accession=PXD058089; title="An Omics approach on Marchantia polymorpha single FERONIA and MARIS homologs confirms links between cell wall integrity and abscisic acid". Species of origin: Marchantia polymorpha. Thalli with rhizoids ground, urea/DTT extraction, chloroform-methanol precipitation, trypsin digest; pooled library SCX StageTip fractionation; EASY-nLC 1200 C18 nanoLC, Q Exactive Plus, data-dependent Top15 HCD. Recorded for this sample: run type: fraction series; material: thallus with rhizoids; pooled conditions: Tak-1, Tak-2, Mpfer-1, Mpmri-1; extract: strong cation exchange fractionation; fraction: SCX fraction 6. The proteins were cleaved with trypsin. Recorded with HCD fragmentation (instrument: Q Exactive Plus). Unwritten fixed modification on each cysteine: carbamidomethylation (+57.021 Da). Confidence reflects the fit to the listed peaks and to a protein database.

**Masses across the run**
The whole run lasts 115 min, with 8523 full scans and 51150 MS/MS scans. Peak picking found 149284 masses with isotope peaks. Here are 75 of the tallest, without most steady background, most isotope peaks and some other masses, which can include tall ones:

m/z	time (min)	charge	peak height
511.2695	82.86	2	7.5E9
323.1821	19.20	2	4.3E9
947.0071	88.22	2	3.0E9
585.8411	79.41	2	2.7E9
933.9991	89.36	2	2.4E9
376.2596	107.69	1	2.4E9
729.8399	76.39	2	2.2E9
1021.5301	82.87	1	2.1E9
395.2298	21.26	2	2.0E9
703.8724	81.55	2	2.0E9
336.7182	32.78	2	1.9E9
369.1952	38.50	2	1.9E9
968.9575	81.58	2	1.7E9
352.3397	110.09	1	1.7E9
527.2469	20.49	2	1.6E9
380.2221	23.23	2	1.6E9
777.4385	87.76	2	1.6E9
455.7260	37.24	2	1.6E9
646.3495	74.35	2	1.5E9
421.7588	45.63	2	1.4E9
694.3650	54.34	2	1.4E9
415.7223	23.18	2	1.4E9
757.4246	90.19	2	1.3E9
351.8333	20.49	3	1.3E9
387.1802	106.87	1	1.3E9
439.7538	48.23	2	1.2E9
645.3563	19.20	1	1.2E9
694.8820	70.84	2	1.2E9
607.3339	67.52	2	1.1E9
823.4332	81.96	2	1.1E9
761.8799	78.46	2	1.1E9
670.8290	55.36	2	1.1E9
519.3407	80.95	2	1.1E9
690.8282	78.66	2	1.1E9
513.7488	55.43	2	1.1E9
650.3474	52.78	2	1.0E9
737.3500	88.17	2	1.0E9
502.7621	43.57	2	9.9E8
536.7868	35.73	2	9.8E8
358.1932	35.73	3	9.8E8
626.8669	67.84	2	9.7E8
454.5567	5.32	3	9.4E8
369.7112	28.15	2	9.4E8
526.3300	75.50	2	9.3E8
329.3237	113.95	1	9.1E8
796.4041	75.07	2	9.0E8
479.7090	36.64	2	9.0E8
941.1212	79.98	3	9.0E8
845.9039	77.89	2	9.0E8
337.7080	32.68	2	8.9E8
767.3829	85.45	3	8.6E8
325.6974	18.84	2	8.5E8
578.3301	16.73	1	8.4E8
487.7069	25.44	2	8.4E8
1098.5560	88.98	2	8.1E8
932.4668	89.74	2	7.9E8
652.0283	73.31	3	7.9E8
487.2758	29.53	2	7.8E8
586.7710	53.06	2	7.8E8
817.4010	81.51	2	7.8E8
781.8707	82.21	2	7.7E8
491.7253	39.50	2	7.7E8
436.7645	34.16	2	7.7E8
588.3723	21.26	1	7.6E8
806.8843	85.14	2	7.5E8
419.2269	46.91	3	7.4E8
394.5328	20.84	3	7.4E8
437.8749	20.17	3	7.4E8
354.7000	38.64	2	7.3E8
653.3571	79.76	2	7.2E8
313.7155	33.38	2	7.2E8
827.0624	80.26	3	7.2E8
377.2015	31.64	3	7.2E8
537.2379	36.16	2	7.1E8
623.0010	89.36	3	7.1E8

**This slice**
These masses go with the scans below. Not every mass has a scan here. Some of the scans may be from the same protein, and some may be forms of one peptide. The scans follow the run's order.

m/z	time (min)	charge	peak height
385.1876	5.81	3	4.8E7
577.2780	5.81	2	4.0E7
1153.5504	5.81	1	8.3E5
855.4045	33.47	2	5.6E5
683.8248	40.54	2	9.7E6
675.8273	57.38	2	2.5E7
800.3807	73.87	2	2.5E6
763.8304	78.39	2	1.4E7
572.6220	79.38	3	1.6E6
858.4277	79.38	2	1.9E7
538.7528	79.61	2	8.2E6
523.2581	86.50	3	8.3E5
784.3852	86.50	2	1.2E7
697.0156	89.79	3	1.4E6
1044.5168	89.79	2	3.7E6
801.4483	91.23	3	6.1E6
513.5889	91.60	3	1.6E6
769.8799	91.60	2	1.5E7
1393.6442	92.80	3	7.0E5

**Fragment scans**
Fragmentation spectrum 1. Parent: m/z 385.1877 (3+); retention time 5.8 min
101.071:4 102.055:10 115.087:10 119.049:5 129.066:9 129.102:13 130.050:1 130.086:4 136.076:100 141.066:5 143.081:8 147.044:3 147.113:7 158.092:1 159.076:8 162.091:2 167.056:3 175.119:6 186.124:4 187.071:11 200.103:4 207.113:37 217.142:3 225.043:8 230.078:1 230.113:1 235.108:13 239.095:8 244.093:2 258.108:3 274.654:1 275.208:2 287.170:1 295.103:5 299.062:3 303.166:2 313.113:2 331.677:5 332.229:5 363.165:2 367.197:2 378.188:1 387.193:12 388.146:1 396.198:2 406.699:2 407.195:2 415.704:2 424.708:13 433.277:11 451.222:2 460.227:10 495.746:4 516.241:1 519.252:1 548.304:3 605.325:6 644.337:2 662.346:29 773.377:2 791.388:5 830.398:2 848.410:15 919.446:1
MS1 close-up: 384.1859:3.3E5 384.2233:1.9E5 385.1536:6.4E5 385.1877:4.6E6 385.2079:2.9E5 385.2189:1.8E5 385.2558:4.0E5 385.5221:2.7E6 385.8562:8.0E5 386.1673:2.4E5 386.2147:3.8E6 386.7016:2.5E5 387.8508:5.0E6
Fragment assignments: 147.113 y1 +K, 275.208 y2 +K, 332.229 y3 +G, 433.277 y4 +T, 217.142 y4 2+, 548.304 y5 +D, 274.654 y5 2+, 605.325 y6 +G, 303.166 y6 2+, 662.346 y7 +G, 331.677 y7 2+, 791.388 y8 +E, 396.198 y8 2+, 848.410 y9 +G, 424.708 y9 2+, 919.446 y10 +A, 460.227 y10 2+, 495.746 y11 2+ +A, 235.108 b2 +YA, 363.165 b4 +AG, 129.102 y1-H2O, 130.086 y1-NH3, 644.337 y7-H2O, 773.377 y8-H2O, 387.193 y8-H2O 2+, 830.398 y9-H2O, 415.704 y9-H2O 2+, 451.222 y10-H2O 2+, 207.113 a2, 101.071 AG-CO internal, 115.087 AA-CO internal, 129.066 AG internal, 141.066 TG-H2O internal, 143.081 AA internal, 159.076 TG internal, 186.124 GK internal, 187.071 GE internal, 200.103 AAG internal, 230.078 GGD internal, 244.093 GEG internal, 258.108 AGE internal, 287.170 TGK internal, 102.055 immonium E, 136.076 immonium Y
Ranking:
* YAAGEGGDTGKK 0.99

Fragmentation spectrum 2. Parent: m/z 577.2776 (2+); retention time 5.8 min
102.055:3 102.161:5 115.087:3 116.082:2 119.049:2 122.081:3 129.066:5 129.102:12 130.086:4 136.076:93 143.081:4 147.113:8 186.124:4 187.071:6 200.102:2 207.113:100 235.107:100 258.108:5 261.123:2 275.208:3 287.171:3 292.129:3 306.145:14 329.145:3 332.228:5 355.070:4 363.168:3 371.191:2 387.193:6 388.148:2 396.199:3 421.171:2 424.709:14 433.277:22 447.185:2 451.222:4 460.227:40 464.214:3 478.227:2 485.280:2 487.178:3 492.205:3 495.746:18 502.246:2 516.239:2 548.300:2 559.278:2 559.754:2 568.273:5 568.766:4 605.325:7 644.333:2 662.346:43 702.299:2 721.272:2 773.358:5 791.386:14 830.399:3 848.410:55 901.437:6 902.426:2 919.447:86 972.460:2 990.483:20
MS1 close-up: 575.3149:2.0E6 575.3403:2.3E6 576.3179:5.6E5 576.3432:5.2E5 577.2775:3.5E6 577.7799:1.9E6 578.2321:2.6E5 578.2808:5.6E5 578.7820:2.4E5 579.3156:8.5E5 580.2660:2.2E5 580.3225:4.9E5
Same neutral mass as scan 1, in a different charge state and at about the same time. Shared peaks include that scan's y7, y8, y8 2+, y9, y9 2+, y10, y10 2+ and y11 2+.
Fragment assignments: 147.113 y1 +K, 275.208 y2 +K, 332.228 y3 +G, 433.277 y4 +T, 548.300 y5 +D, 605.325 y6 +G, 662.346 y7 +G, 791.386 y8 +E, 396.199 y8 2+, 848.410 y9 +G, 424.709 y9 2+, 919.447 y10 +A, 460.227 y10 2+, 990.483 y11 +A, 495.746 y11 2+, 235.107 b2 +YA, 306.145 b3 +A, 363.168 b4 +G, 492.205 b5 +E, 721.272 b8 +GGD, 129.102 y1-H2O, 130.086 y1-NH3, 644.333 y7-H2O, 387.193 y8-H2O 2+, 830.399 y9-H2O, 901.437 y10-H2O, 902.426 y10-NH3, 451.222 y10-H2O 2+, 207.113 a2, 464.214 a5, 568.273 prec-H2O 2+, 568.766 prec-NH3 2+, 115.087 AA-CO internal, 129.066 AG internal, 143.081 AA internal, 186.124 GK internal, 187.071 GE internal, 200.102 AAG internal, 258.108 AGE internal, 287.171 TGK internal, 329.145 AAGE internal, 102.055 immonium E, 136.076 immonium Y
Ranking:
* YAAGEGGDTGKK 0.99

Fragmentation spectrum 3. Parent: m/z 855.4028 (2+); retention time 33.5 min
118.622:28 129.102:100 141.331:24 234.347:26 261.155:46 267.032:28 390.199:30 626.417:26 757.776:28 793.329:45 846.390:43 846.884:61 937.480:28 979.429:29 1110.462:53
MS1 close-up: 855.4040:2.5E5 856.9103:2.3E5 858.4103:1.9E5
Fragment assignments: 261.155 y2 +NK, 390.199 y3 +E, 793.329 y7, 979.429 y9 +SV, 1110.462 y10 +M, 129.102 y1-H2O, 846.390 prec-H2O 2+, 846.884 prec-NH3 2+
Ranking:
* KTGAEIMSVSNSDENK 0.90

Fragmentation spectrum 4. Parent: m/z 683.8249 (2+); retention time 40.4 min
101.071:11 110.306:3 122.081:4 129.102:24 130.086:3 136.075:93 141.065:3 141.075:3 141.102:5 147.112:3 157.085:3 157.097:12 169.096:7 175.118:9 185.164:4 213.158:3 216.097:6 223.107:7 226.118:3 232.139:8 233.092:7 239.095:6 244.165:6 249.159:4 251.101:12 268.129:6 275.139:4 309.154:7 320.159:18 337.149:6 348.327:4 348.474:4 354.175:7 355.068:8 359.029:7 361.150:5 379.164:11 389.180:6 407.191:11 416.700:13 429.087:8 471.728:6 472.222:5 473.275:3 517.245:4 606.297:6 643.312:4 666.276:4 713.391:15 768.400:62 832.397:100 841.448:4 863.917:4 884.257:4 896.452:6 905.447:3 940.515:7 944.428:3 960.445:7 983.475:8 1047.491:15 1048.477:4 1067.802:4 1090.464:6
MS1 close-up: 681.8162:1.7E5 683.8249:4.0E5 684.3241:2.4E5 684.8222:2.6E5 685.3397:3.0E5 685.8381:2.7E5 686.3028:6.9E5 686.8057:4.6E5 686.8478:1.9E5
Fragment assignments: 175.118 y1 +R, 232.139 y2 +G, 606.297 y5 +NIM(ox), 832.397 y7 +PE, 416.700 y7 2+, 960.445 y8 +Q, 1047.491 y9 +S, 157.097 b2 +GV, 320.159 b3 +Y, 407.191 b4 +S, 768.400 y7-CH4SO, 896.452 y8-CH4SO, 471.728 y8-H2O 2+, 472.222 y8-NH3 2+, 389.180 b4-H2O, 517.245 b5-H2O, 129.102 a2, 216.097 SQ internal, 223.107 YS-CO internal, 226.118 QP internal, 233.092 YS-H2O internal, 251.101 YS internal, 101.071 immonium Q, 136.075 immonium Y
Ranking:
* GVYSQPENIM(ox)GR 0.99

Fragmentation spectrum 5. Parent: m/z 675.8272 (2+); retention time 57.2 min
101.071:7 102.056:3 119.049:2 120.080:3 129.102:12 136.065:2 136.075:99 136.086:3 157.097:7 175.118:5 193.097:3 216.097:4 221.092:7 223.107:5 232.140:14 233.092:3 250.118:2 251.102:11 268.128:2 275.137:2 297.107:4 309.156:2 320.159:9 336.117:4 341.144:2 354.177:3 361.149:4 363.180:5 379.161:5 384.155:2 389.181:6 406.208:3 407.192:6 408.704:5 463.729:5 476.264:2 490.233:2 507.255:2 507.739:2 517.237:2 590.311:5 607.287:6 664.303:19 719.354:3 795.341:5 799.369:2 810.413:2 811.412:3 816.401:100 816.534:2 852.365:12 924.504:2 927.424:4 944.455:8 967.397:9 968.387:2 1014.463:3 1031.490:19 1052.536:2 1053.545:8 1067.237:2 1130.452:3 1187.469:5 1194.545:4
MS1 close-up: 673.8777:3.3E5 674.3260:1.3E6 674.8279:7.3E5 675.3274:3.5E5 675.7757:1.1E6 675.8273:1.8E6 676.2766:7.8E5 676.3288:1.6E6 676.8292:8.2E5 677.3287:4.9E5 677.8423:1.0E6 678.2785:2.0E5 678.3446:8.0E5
Relative to scan 4, the neutral mass is about 16.00 Da lighter. Recurring here: that scan's b2, b3, b4, y1 and y2. Shifted by that mass, divided by the ion's charge: scan 4's y5 to 590.311, y7 to 816.401, y7 2+ to 408.704, y8 to 944.455, y9 to 1031.490.
Fragment assignments: 175.118 y1 +R, 232.140 y2 +G, 363.180 y3 +M, 476.264 y4 +I, 590.311 y5 +N, 719.354 y6 +E, 816.401 y7 +P, 408.704 y7 2+, 944.455 y8 +Q, 1031.490 y9 +S, 1194.545 y10 +Y, 157.097 b2 +GV, 320.159 b3 +Y, 407.192 b4 +S, 799.369 y7-NH3, 463.729 y8-H2O 2+, 1014.463 y9-NH3, 507.739 y9-NH3 2+, 389.181 b4-H2O, 517.237 b5-H2O, 129.102 a2, 216.097 SQ internal, 223.107 YS-CO internal, 233.092 YS-H2O internal, 251.102 YS internal, 341.144 PEN internal, 361.149 YSQ-H2O internal, 379.161 YSQ internal, 101.071 immonium Q, 102.056 immonium E, 136.075 immonium Y
Ranking:
* GVYSQPENIMGR 0.99
Probably mixed in: YGYDGMGPYDGR, charge 2, m/z 675.77; its peaks: 221.092 b2, 384.155 b3, 664.303 y6, 795.341 y7, 852.365 y8, 967.397 y9, 1130.452 y10, 1187.469 y11

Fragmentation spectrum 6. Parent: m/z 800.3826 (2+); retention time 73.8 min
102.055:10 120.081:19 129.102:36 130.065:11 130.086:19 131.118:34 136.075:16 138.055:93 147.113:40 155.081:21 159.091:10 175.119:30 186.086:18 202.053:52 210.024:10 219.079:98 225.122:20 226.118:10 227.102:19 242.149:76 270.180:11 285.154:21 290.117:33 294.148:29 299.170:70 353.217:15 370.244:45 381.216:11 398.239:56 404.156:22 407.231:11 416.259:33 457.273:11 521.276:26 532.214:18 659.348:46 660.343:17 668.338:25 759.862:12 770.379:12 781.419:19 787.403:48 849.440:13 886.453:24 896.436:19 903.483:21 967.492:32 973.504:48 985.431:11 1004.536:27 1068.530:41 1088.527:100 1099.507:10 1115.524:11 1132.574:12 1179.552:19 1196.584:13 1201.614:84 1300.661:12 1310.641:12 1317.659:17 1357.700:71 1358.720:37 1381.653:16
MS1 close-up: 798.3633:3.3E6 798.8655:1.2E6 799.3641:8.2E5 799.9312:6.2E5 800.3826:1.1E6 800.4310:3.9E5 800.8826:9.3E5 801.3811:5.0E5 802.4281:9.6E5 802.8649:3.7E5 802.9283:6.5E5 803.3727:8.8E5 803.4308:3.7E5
Fragment assignments: 147.113 y1 +K, 294.148 y2 +M(ox), 407.231 y3 +L, 521.276 y4 +N, 668.338 y5 +F, 781.419 y6 +L, 967.492 y8 +AD, 1068.530 y9 +T, 1196.584 y10 +Q, 1310.641 y11 +N, 1381.653 y12 +A, 219.079 b2 +AM(ox), 290.117 b3 +A, 404.156 b4 +N, 532.214 b5 +Q, 129.102 y1-H2O, 130.086 y1-NH3, 457.273 y4-CH4SO, 1004.536 y9-CH4SO, 1179.552 y10-NH3, 155.081 b2-CH4SO, 226.118 b3-CH4SO, 120.081 immonium F
Ranking:
* AM(ox)ANQTADLFNLM(ox)K 0.99

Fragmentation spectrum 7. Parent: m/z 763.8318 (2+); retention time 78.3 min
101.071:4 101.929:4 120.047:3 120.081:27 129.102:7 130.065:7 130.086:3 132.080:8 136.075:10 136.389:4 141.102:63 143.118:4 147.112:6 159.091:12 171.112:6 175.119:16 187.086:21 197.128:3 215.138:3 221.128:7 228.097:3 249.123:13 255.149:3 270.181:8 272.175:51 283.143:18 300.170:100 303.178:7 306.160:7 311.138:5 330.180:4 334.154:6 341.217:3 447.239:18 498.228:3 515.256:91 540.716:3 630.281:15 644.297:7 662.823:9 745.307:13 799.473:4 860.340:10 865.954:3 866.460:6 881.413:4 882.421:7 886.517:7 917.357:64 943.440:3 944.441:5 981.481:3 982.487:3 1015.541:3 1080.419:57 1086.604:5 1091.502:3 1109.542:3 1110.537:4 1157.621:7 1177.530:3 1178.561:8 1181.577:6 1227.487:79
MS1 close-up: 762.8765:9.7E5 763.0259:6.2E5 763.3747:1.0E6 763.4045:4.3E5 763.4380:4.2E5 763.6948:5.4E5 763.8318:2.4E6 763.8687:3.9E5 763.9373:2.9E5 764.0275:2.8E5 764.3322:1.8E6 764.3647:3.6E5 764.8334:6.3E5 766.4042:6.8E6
Fragment assignments: 175.119 y1 +R, 515.256 y4 +PNE, 630.281 y5 +D, 745.307 y6 +D, 860.340 y7 +D, 917.357 y8 +G, 1080.419 y9 +Y, 540.716 y9 2+, 1227.487 y10 +F, 300.170 b2 +LW, 447.239 b3 +F, 498.228 y4-NH3, 272.175 a2, 283.143 FY-CO internal, 306.160 WF-CO internal, 311.138 FY internal, 334.154 WF internal, 120.081 immonium F, 136.075 immonium Y, 159.091 immonium W
Ranking:
* LWFYGDDDPNER 0.99

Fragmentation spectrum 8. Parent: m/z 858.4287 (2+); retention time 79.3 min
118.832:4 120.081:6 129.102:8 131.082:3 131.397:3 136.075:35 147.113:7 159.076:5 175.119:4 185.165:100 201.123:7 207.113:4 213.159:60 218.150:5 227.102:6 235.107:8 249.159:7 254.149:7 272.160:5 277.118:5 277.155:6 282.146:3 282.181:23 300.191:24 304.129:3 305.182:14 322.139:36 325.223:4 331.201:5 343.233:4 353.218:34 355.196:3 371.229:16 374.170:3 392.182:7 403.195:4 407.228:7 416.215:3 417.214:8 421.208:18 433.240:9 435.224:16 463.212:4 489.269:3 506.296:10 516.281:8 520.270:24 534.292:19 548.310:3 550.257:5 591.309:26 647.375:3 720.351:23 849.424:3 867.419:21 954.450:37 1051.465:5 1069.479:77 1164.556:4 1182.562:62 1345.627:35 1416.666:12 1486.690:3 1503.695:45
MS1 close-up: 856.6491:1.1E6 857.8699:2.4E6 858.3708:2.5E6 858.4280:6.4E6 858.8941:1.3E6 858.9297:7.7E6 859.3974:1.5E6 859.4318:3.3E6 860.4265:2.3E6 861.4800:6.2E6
Fragment assignments: 147.113 y1 +K, 218.150 y2 +A, 305.182 y3 +S, 433.240 y4 +Q, 520.270 y5 +S, 591.309 y6 +A, 720.351 y7 +E, 867.419 y8 +F, 954.450 y9 +S, 1069.479 y10 +D, 1182.562 y11 +L, 1345.627 y12 +Y, 1416.666 y13 +A, 1503.695 y14 +S, 213.159 b2 +VI, 300.191 b3 +S, 371.229 b4 +A, 534.292 b5 +Y, 647.375 b6 +L, 129.102 y1-H2O, 201.123 y2-NH3, 416.215 y4-NH3, 1051.465 y10-H2O, 1164.556 y11-H2O, 282.181 b3-H2O, 353.218 b4-H2O, 516.281 b5-H2O, 185.165 a2, 343.233 a4, 506.296 a5, 131.082 SA-CO internal, 159.076 SA internal, 207.113 AY-CO internal, 235.107 AY internal, 249.159 YL-CO internal, 254.149 ISA-H2O internal, 272.160 ISA internal, 277.118 FE internal, 277.155 YL internal, 304.129 SAY-H2O internal, 322.139 SAY internal, 392.182 YLD internal, 435.224 ISAY internal, 120.081 immonium F, 136.075 immonium Y
Ranking:
* VISAYLDSFEASQSAK 0.99

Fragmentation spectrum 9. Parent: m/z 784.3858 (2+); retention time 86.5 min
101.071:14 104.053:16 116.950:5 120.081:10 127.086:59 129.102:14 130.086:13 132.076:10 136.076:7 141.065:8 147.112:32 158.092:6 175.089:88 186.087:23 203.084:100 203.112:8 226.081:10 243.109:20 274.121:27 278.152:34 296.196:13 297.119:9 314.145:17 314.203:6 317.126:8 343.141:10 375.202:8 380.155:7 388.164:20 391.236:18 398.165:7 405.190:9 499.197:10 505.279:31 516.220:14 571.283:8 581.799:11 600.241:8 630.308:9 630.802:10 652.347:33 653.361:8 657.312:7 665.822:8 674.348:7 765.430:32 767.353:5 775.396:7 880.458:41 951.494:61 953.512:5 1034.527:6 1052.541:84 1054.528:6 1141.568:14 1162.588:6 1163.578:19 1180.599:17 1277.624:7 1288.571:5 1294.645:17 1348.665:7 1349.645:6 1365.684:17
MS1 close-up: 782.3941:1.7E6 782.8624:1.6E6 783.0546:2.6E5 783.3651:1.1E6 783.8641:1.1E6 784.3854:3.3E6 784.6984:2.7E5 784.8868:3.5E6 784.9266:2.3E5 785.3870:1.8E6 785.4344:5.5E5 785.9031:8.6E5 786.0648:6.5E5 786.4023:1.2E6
Fragment assignments: 147.112 y1 +K, 278.152 y2 +M, 391.236 y3 +L, 505.279 y4 +N, 652.347 y5 +F, 765.430 y6 +L, 880.458 y7 +D, 951.494 y8 +A, 1052.541 y9 +T, 1180.599 y10 +Q, 1294.645 y11 +N, 1365.684 y12 +A, 203.084 b2 +AM, 274.121 b3 +A, 388.164 b4 +N, 516.220 b5 +Q, 129.102 y1-H2O, 130.086 y1-NH3, 1034.527 y9-H2O, 1162.588 y10-H2O, 1163.578 y10-NH3, 581.799 y10-H2O 2+, 1277.624 y11-NH3, 1348.665 y12-NH3, 499.197 b5-NH3, 600.241 b6-NH3, 175.089 a2, 158.092 AN-CO internal, 186.087 AN internal, 243.109 NQ internal, 314.145 ANQ internal, 317.126 MAN internal, 375.202 LFN internal, 101.071 immonium Q, 104.053 immonium M, 120.081 immonium F
Ranking:
* AMANQTADLFNLMK 0.99

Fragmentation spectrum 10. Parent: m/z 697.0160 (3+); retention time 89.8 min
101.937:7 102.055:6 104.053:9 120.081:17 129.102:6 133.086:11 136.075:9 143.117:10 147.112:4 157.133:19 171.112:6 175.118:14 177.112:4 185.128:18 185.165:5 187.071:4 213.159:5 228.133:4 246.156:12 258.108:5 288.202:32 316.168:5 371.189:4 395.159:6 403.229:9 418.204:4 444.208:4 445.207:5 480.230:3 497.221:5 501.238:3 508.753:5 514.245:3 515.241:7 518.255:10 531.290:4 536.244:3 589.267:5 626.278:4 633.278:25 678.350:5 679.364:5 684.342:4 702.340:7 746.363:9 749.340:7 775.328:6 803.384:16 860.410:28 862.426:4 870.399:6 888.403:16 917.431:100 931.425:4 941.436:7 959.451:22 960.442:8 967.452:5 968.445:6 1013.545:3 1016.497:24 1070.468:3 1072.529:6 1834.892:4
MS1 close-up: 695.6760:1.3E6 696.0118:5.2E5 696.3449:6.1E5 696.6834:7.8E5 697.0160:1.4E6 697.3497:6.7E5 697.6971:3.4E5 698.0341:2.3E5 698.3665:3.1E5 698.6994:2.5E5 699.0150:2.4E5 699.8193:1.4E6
Fragment assignments: 175.118 y1 +R, 288.202 y2 +L, 403.229 y3 +D, 518.255 y4 +D, 633.278 y5 +D, 746.363 y6 +L, 803.384 y7 +G, 860.410 y8 +G, 917.431 y9 +G, 1016.497 y10 +V, 508.753 y10 2+, 185.128 b2 +AL, 316.168 b3 +M, 445.207 b4 +E, 589.267 b6 +SG, 702.340 b7 +L, 888.403 b9 +GE, 959.451 b10 +A, 1072.529 b11 +L, 684.342 b7-H2O, 870.399 b9-H2O, 941.436 b10-H2O, 157.133 a2, 143.117 GL-CO internal, 171.112 GL internal, 185.165 LV-CO internal, 187.071 GE internal, 213.159 LV internal, 228.133 GLG internal, 258.108 GEA internal, 371.189 LGEA internal, 102.055 immonium E, 104.053 immonium M
Ranking:
* ALMESGLGEALVGGGLDDDLR via the M+1 peak 0.99

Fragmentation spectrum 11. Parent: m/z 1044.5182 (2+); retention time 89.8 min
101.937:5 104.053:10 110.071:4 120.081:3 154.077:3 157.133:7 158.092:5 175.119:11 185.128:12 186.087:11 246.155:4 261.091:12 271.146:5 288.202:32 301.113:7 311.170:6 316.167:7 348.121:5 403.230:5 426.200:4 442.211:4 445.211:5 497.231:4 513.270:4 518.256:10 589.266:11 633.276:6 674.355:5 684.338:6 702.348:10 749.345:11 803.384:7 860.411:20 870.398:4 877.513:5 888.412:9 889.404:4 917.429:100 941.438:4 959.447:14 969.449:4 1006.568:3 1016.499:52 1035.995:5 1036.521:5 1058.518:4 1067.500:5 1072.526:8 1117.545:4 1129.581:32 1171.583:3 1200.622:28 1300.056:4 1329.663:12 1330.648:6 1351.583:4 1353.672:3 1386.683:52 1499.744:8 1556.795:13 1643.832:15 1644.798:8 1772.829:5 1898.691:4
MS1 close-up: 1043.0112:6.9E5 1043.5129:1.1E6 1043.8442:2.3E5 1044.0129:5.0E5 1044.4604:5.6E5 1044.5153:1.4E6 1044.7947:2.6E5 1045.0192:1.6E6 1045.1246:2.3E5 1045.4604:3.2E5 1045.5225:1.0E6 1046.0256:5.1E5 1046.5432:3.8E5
Fragment assignments: 175.119 y1 +R, 288.202 y2 +L, 403.230 y3 +D, 518.256 y4 +D, 633.276 y5 +D, 803.384 y7 +GL, 860.411 y8 +G, 917.429 y9 +G, 1016.499 y10 +V, 1129.581 y11 +L, 1200.622 y12 +A, 1329.663 y13 +E, 1386.683 y14 +G, 1556.795 y16 +GL, 1643.832 y17 +S, 185.128 b2 +AL, 316.167 b3 +M, 445.211 b4 +E, 589.266 b6 +SG, 702.348 b7 +L, 888.412 b9 +GE, 959.447 b10 +A, 1072.526 b11 +L, 158.092 y1-NH3, 684.338 b7-H2O, 870.398 b9-H2O, 941.438 b10-H2O, 157.133 a2, 674.355 a7, 1035.995 prec-NH3 2+, 261.091 ME internal, 348.121 MES internal, 104.053 immonium M
Ranking:
* ALMESGLGEALVGGGLDDDLR 0.99

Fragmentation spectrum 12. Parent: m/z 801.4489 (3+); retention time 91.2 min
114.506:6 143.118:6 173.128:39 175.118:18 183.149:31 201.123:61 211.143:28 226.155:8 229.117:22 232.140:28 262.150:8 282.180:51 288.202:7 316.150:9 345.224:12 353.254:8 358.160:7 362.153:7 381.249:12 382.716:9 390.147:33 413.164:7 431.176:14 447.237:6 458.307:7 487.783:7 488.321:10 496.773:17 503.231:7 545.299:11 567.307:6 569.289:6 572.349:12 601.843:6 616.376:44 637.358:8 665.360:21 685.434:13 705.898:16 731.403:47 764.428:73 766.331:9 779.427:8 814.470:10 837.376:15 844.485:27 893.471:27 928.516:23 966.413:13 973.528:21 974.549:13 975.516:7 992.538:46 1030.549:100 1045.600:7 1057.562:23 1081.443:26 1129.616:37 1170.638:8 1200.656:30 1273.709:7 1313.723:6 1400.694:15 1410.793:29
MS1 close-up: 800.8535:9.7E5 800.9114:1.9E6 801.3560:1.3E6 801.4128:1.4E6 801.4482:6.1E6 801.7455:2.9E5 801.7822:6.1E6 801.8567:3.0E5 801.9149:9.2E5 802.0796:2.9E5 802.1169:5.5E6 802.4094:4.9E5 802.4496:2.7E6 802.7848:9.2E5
Fragment assignments: 175.118 y1 +R, 288.202 y2 +L, 488.321 y4 +TV, 616.376 y6 +GA, 731.403 y7 +N(deam), 844.485 y8 +I, 973.528 y9 +E, 1030.549 y10 +G, 1129.616 y11 +V, 1200.656 y12 +A, 1410.793 y14 +PI, 705.898 y14 2+, 229.117 b2 +DI, 569.289 b5 +PKD, 779.427 b7 +PI, 893.471 b8 +N, 447.237 b8 2+, 992.538 b9 +V, 496.773 b9 2+, 545.299 b10 2+ +P, 601.843 b11 2+ +I, 1273.709 b12 +A, 637.358 b12 2+, 975.516 b9-NH3, 201.123 a2, 183.149 IP-CO internal, 211.143 IP internal, 226.155 PK internal, 282.180 PIA internal, 358.160 EIN(deam) internal, 381.249 VPIA internal, 665.360 PKDPIN internal
Ranking:
* DIPKDPINVPIAVGEIN(deam)GATVLR 0.99

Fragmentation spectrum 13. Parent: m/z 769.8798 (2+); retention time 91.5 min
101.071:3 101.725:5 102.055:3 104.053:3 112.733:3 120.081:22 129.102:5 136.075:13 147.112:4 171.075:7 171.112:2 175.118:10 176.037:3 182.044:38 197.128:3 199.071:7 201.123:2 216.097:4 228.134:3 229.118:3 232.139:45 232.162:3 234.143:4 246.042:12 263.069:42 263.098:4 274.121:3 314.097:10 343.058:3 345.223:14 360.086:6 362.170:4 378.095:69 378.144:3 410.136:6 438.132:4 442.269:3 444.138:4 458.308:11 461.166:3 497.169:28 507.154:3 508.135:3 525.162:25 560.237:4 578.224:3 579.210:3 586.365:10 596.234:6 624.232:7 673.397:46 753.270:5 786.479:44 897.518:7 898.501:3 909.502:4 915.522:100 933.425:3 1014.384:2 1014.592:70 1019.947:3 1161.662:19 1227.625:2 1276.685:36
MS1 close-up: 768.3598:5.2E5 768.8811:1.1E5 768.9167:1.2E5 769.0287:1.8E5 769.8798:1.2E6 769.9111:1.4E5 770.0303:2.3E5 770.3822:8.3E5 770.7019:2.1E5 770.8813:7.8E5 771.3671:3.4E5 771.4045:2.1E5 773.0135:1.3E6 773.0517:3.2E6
Fragment assignments: 175.118 y1 +R, 232.139 y2 +G, 345.223 y3 +I, 458.308 y4 +L, 586.365 y5 +Q, 673.397 y6 +S, 786.479 y7 +L, 915.522 y8 +E, 1014.592 y9 +V, 1161.662 y10 +F, 1276.685 y11 +D, 263.069 b2 +DM(ox), 378.095 b3 +D, 525.162 b4 +F, 624.232 b5 +V, 753.270 b6 +E, 897.518 y8-H2O, 898.501 y8-NH3, 199.071 b2-CH4SO, 314.097 b3-CH4SO, 360.086 b3-H2O, 461.166 b4-CH4SO, 507.154 b4-H2O, 560.237 b5-CH4SO, 497.169 a4, 596.234 a5, 171.112 IG internal, 201.123 LS internal, 216.097 SQ internal, 229.118 VE internal, 362.170 DFV internal, 410.136 M(ox)DF internal, 101.071 immonium Q, 102.055 immonium E, 104.053 immonium M, 120.081 immonium F
Ranking:
* DM(ox)DFVELSQLIGR 0.99

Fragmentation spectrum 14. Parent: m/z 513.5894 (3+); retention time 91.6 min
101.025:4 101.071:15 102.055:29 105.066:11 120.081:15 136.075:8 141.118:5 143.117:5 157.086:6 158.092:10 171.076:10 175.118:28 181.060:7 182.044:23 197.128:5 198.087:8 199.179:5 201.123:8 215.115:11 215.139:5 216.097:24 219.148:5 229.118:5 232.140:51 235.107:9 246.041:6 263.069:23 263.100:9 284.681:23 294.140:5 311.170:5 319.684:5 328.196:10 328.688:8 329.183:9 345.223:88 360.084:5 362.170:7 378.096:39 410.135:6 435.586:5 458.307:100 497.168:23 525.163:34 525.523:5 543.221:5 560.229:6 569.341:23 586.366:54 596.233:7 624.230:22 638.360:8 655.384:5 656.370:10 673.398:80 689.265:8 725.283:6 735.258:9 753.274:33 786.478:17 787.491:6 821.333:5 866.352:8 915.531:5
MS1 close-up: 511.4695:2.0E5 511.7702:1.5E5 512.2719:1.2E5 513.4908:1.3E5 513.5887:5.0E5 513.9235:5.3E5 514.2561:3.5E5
Same neutral mass as scan 13, at another charge and at about the same time. Shared peaks include that scan's y1, y2, y3, y4, y5, y6, y7 and y8.
Fragment assignments: 175.118 y1 +R, 232.140 y2 +G, 345.223 y3 +I, 458.307 y4 +L, 586.366 y5 +Q, 673.398 y6 +S, 786.478 y7 +L, 915.531 y8 +E, 263.069 b2 +DM(ox), 378.096 b3 +D, 525.163 b4 +F, 624.230 b5 +V, 753.274 b6 +E, 866.352 b7 +L, 158.092 y1-NH3, 215.115 y2-NH3, 328.196 y3-NH3, 569.341 y5-NH3, 655.384 y6-H2O, 656.370 y6-NH3, 328.688 y6-NH3 2+, 360.084 b3-H2O, 560.229 b5-CH4SO, 735.258 b6-H2O, 497.168 a4, 596.233 a5, 725.283 a6, 198.087 SQ-H2O internal, 201.123 LS internal, 216.097 SQ internal, 229.118 VE internal, 235.107 DF-CO internal, 263.100 DF internal, 311.170 LSQ-H2O internal, 329.183 LSQ internal, 362.170 DFV internal, 410.135 M(ox)DF internal, 101.071 immonium Q, 102.055 immonium E, 120.081 immonium F
Ranking:
* DM(ox)DFVELSQLIGR 0.99

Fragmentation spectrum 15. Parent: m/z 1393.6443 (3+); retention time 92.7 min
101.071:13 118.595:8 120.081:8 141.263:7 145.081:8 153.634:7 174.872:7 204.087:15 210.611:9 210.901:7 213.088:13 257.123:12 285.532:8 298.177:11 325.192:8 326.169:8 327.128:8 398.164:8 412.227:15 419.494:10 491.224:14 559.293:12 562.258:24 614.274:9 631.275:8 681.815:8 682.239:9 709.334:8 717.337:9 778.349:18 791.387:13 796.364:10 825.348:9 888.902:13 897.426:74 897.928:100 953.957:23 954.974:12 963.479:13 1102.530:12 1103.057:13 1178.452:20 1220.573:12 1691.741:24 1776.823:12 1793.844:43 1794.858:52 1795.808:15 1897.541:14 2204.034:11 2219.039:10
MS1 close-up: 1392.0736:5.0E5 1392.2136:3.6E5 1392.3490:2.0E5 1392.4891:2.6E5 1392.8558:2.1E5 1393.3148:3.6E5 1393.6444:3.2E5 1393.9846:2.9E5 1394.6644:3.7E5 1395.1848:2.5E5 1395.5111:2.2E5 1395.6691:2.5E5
Fragment assignments: 412.227 y3 +HQK, 559.293 y4 +F, 963.479 y7 +FQE, 1220.573 y9 +EQ, 791.387 y12 2+ +LTF, 1793.844 y14 +PD, 897.426 y14 2+, 953.957 y15 2+ +I, 491.224 b4, 562.258 b5 +A, 796.364 b7 +SF, 1776.823 y14-NH3, 888.902 y14-NH3 2+, 631.275 b6-H2O, 778.349 b7-H2O, 298.177 PTV internal, 326.169 IPD internal, 327.128 PDN internal, 101.071 immonium Q, 120.081 immonium F, 897.928 y14 2+ isotope, 1794.858 y14 isotope
Ranking:
* FSQQASFPDNTYGVDSGGDPTVIPDLTFEQFQEFHQK via the M+2 peak 0.75
* FSQQASFPDN(deam)TYGVDSGGDPTVIPDLTFEQFQEFHQK via the M+1 peak 0.10
Either deamidation, or the instrument picked a heavier isotope.

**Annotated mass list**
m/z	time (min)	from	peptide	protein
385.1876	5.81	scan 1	YAAGEGGDTGKK	Peptidase M16C associated domain-containing protein (A0AAF6B9C8)
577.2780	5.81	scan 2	YAAGEGGDTGKK	Peptidase M16C associated domain-containing protein (A0AAF6B9C8)
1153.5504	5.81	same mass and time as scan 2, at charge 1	YAAGEGGDTGKK	Peptidase M16C associated domain-containing protein (A0AAF6B9C8)
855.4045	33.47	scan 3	KTGAEIMSVSNSDENK	Peptidase M16C associated domain-containing protein (A0AAF6B9C8)
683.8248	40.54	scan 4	GVYSQPENIM(ox)GR	Peptidase M16C associated domain-containing protein (A0AAF6B9C8)
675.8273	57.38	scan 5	GVYSQPENIMGR	Peptidase M16C associated domain-containing protein (A0AAF6B9C8)
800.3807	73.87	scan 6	AM(ox)ANQTADLFNLM(ox)K	Peptidase M16C associated domain-containing protein (A0AAF6B9C8)
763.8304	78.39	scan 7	LWFYGDDDPNER	Peptidase M16C associated domain-containing protein (A0AAF6B9C8)
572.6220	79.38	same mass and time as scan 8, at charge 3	VISAYLDSFEASQSAK	Peptidase M16C associated domain-containing protein (A0AAF6B9C8)
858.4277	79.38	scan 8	VISAYLDSFEASQSAK	Peptidase M16C associated domain-containing protein (A0AAF6B9C8)
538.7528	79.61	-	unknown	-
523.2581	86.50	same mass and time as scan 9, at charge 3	AMANQTADLFNLMK	Peptidase M16C associated domain-containing protein (A0AAF6B9C8)
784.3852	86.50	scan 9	AMANQTADLFNLMK	Peptidase M16C associated domain-containing protein (A0AAF6B9C8)
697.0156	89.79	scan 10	ALMESGLGEALVGGGLDDDLR via the M+1 peak	Peptidase M16C associated domain-containing protein (A0AAF6B9C8)
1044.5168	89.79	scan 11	ALMESGLGEALVGGGLDDDLR	Peptidase M16C associated domain-containing protein (A0AAF6B9C8)
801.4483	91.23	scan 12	DIPKDPINVPIAVGEIN(deam)GATVLR	Peptidase M16C associated domain-containing protein (A0AAF6B9C8)
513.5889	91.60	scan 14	DM(ox)DFVELSQLIGR	Peptidase M16C associated domain-containing protein (A0AAF6B9C8)
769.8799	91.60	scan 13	DM(ox)DFVELSQLIGR	Peptidase M16C associated domain-containing protein (A0AAF6B9C8)
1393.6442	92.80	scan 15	FSQQASFPDNTYGVDSGGDPTVIPDLTFEQFQEFHQK via the M+2 peak (uncertain)	Peptidase M16C associated domain-containing protein (A0AAF6B9C8)

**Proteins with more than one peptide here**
- Scans 1, 2, 3, 4, 5, 6, 7, 8, 9, 10, 11, 12, 13, 14 and 15: 10 peptides of Peptidase M16C associated domain-containing protein (Mp_4g12970, A0AAF6B9C8). These scans cover residues 136-151, 272-320, 329-340, 343-358, 378-389, 429-449, 636-658, 700-712 and 742-755 of its 1087 residues.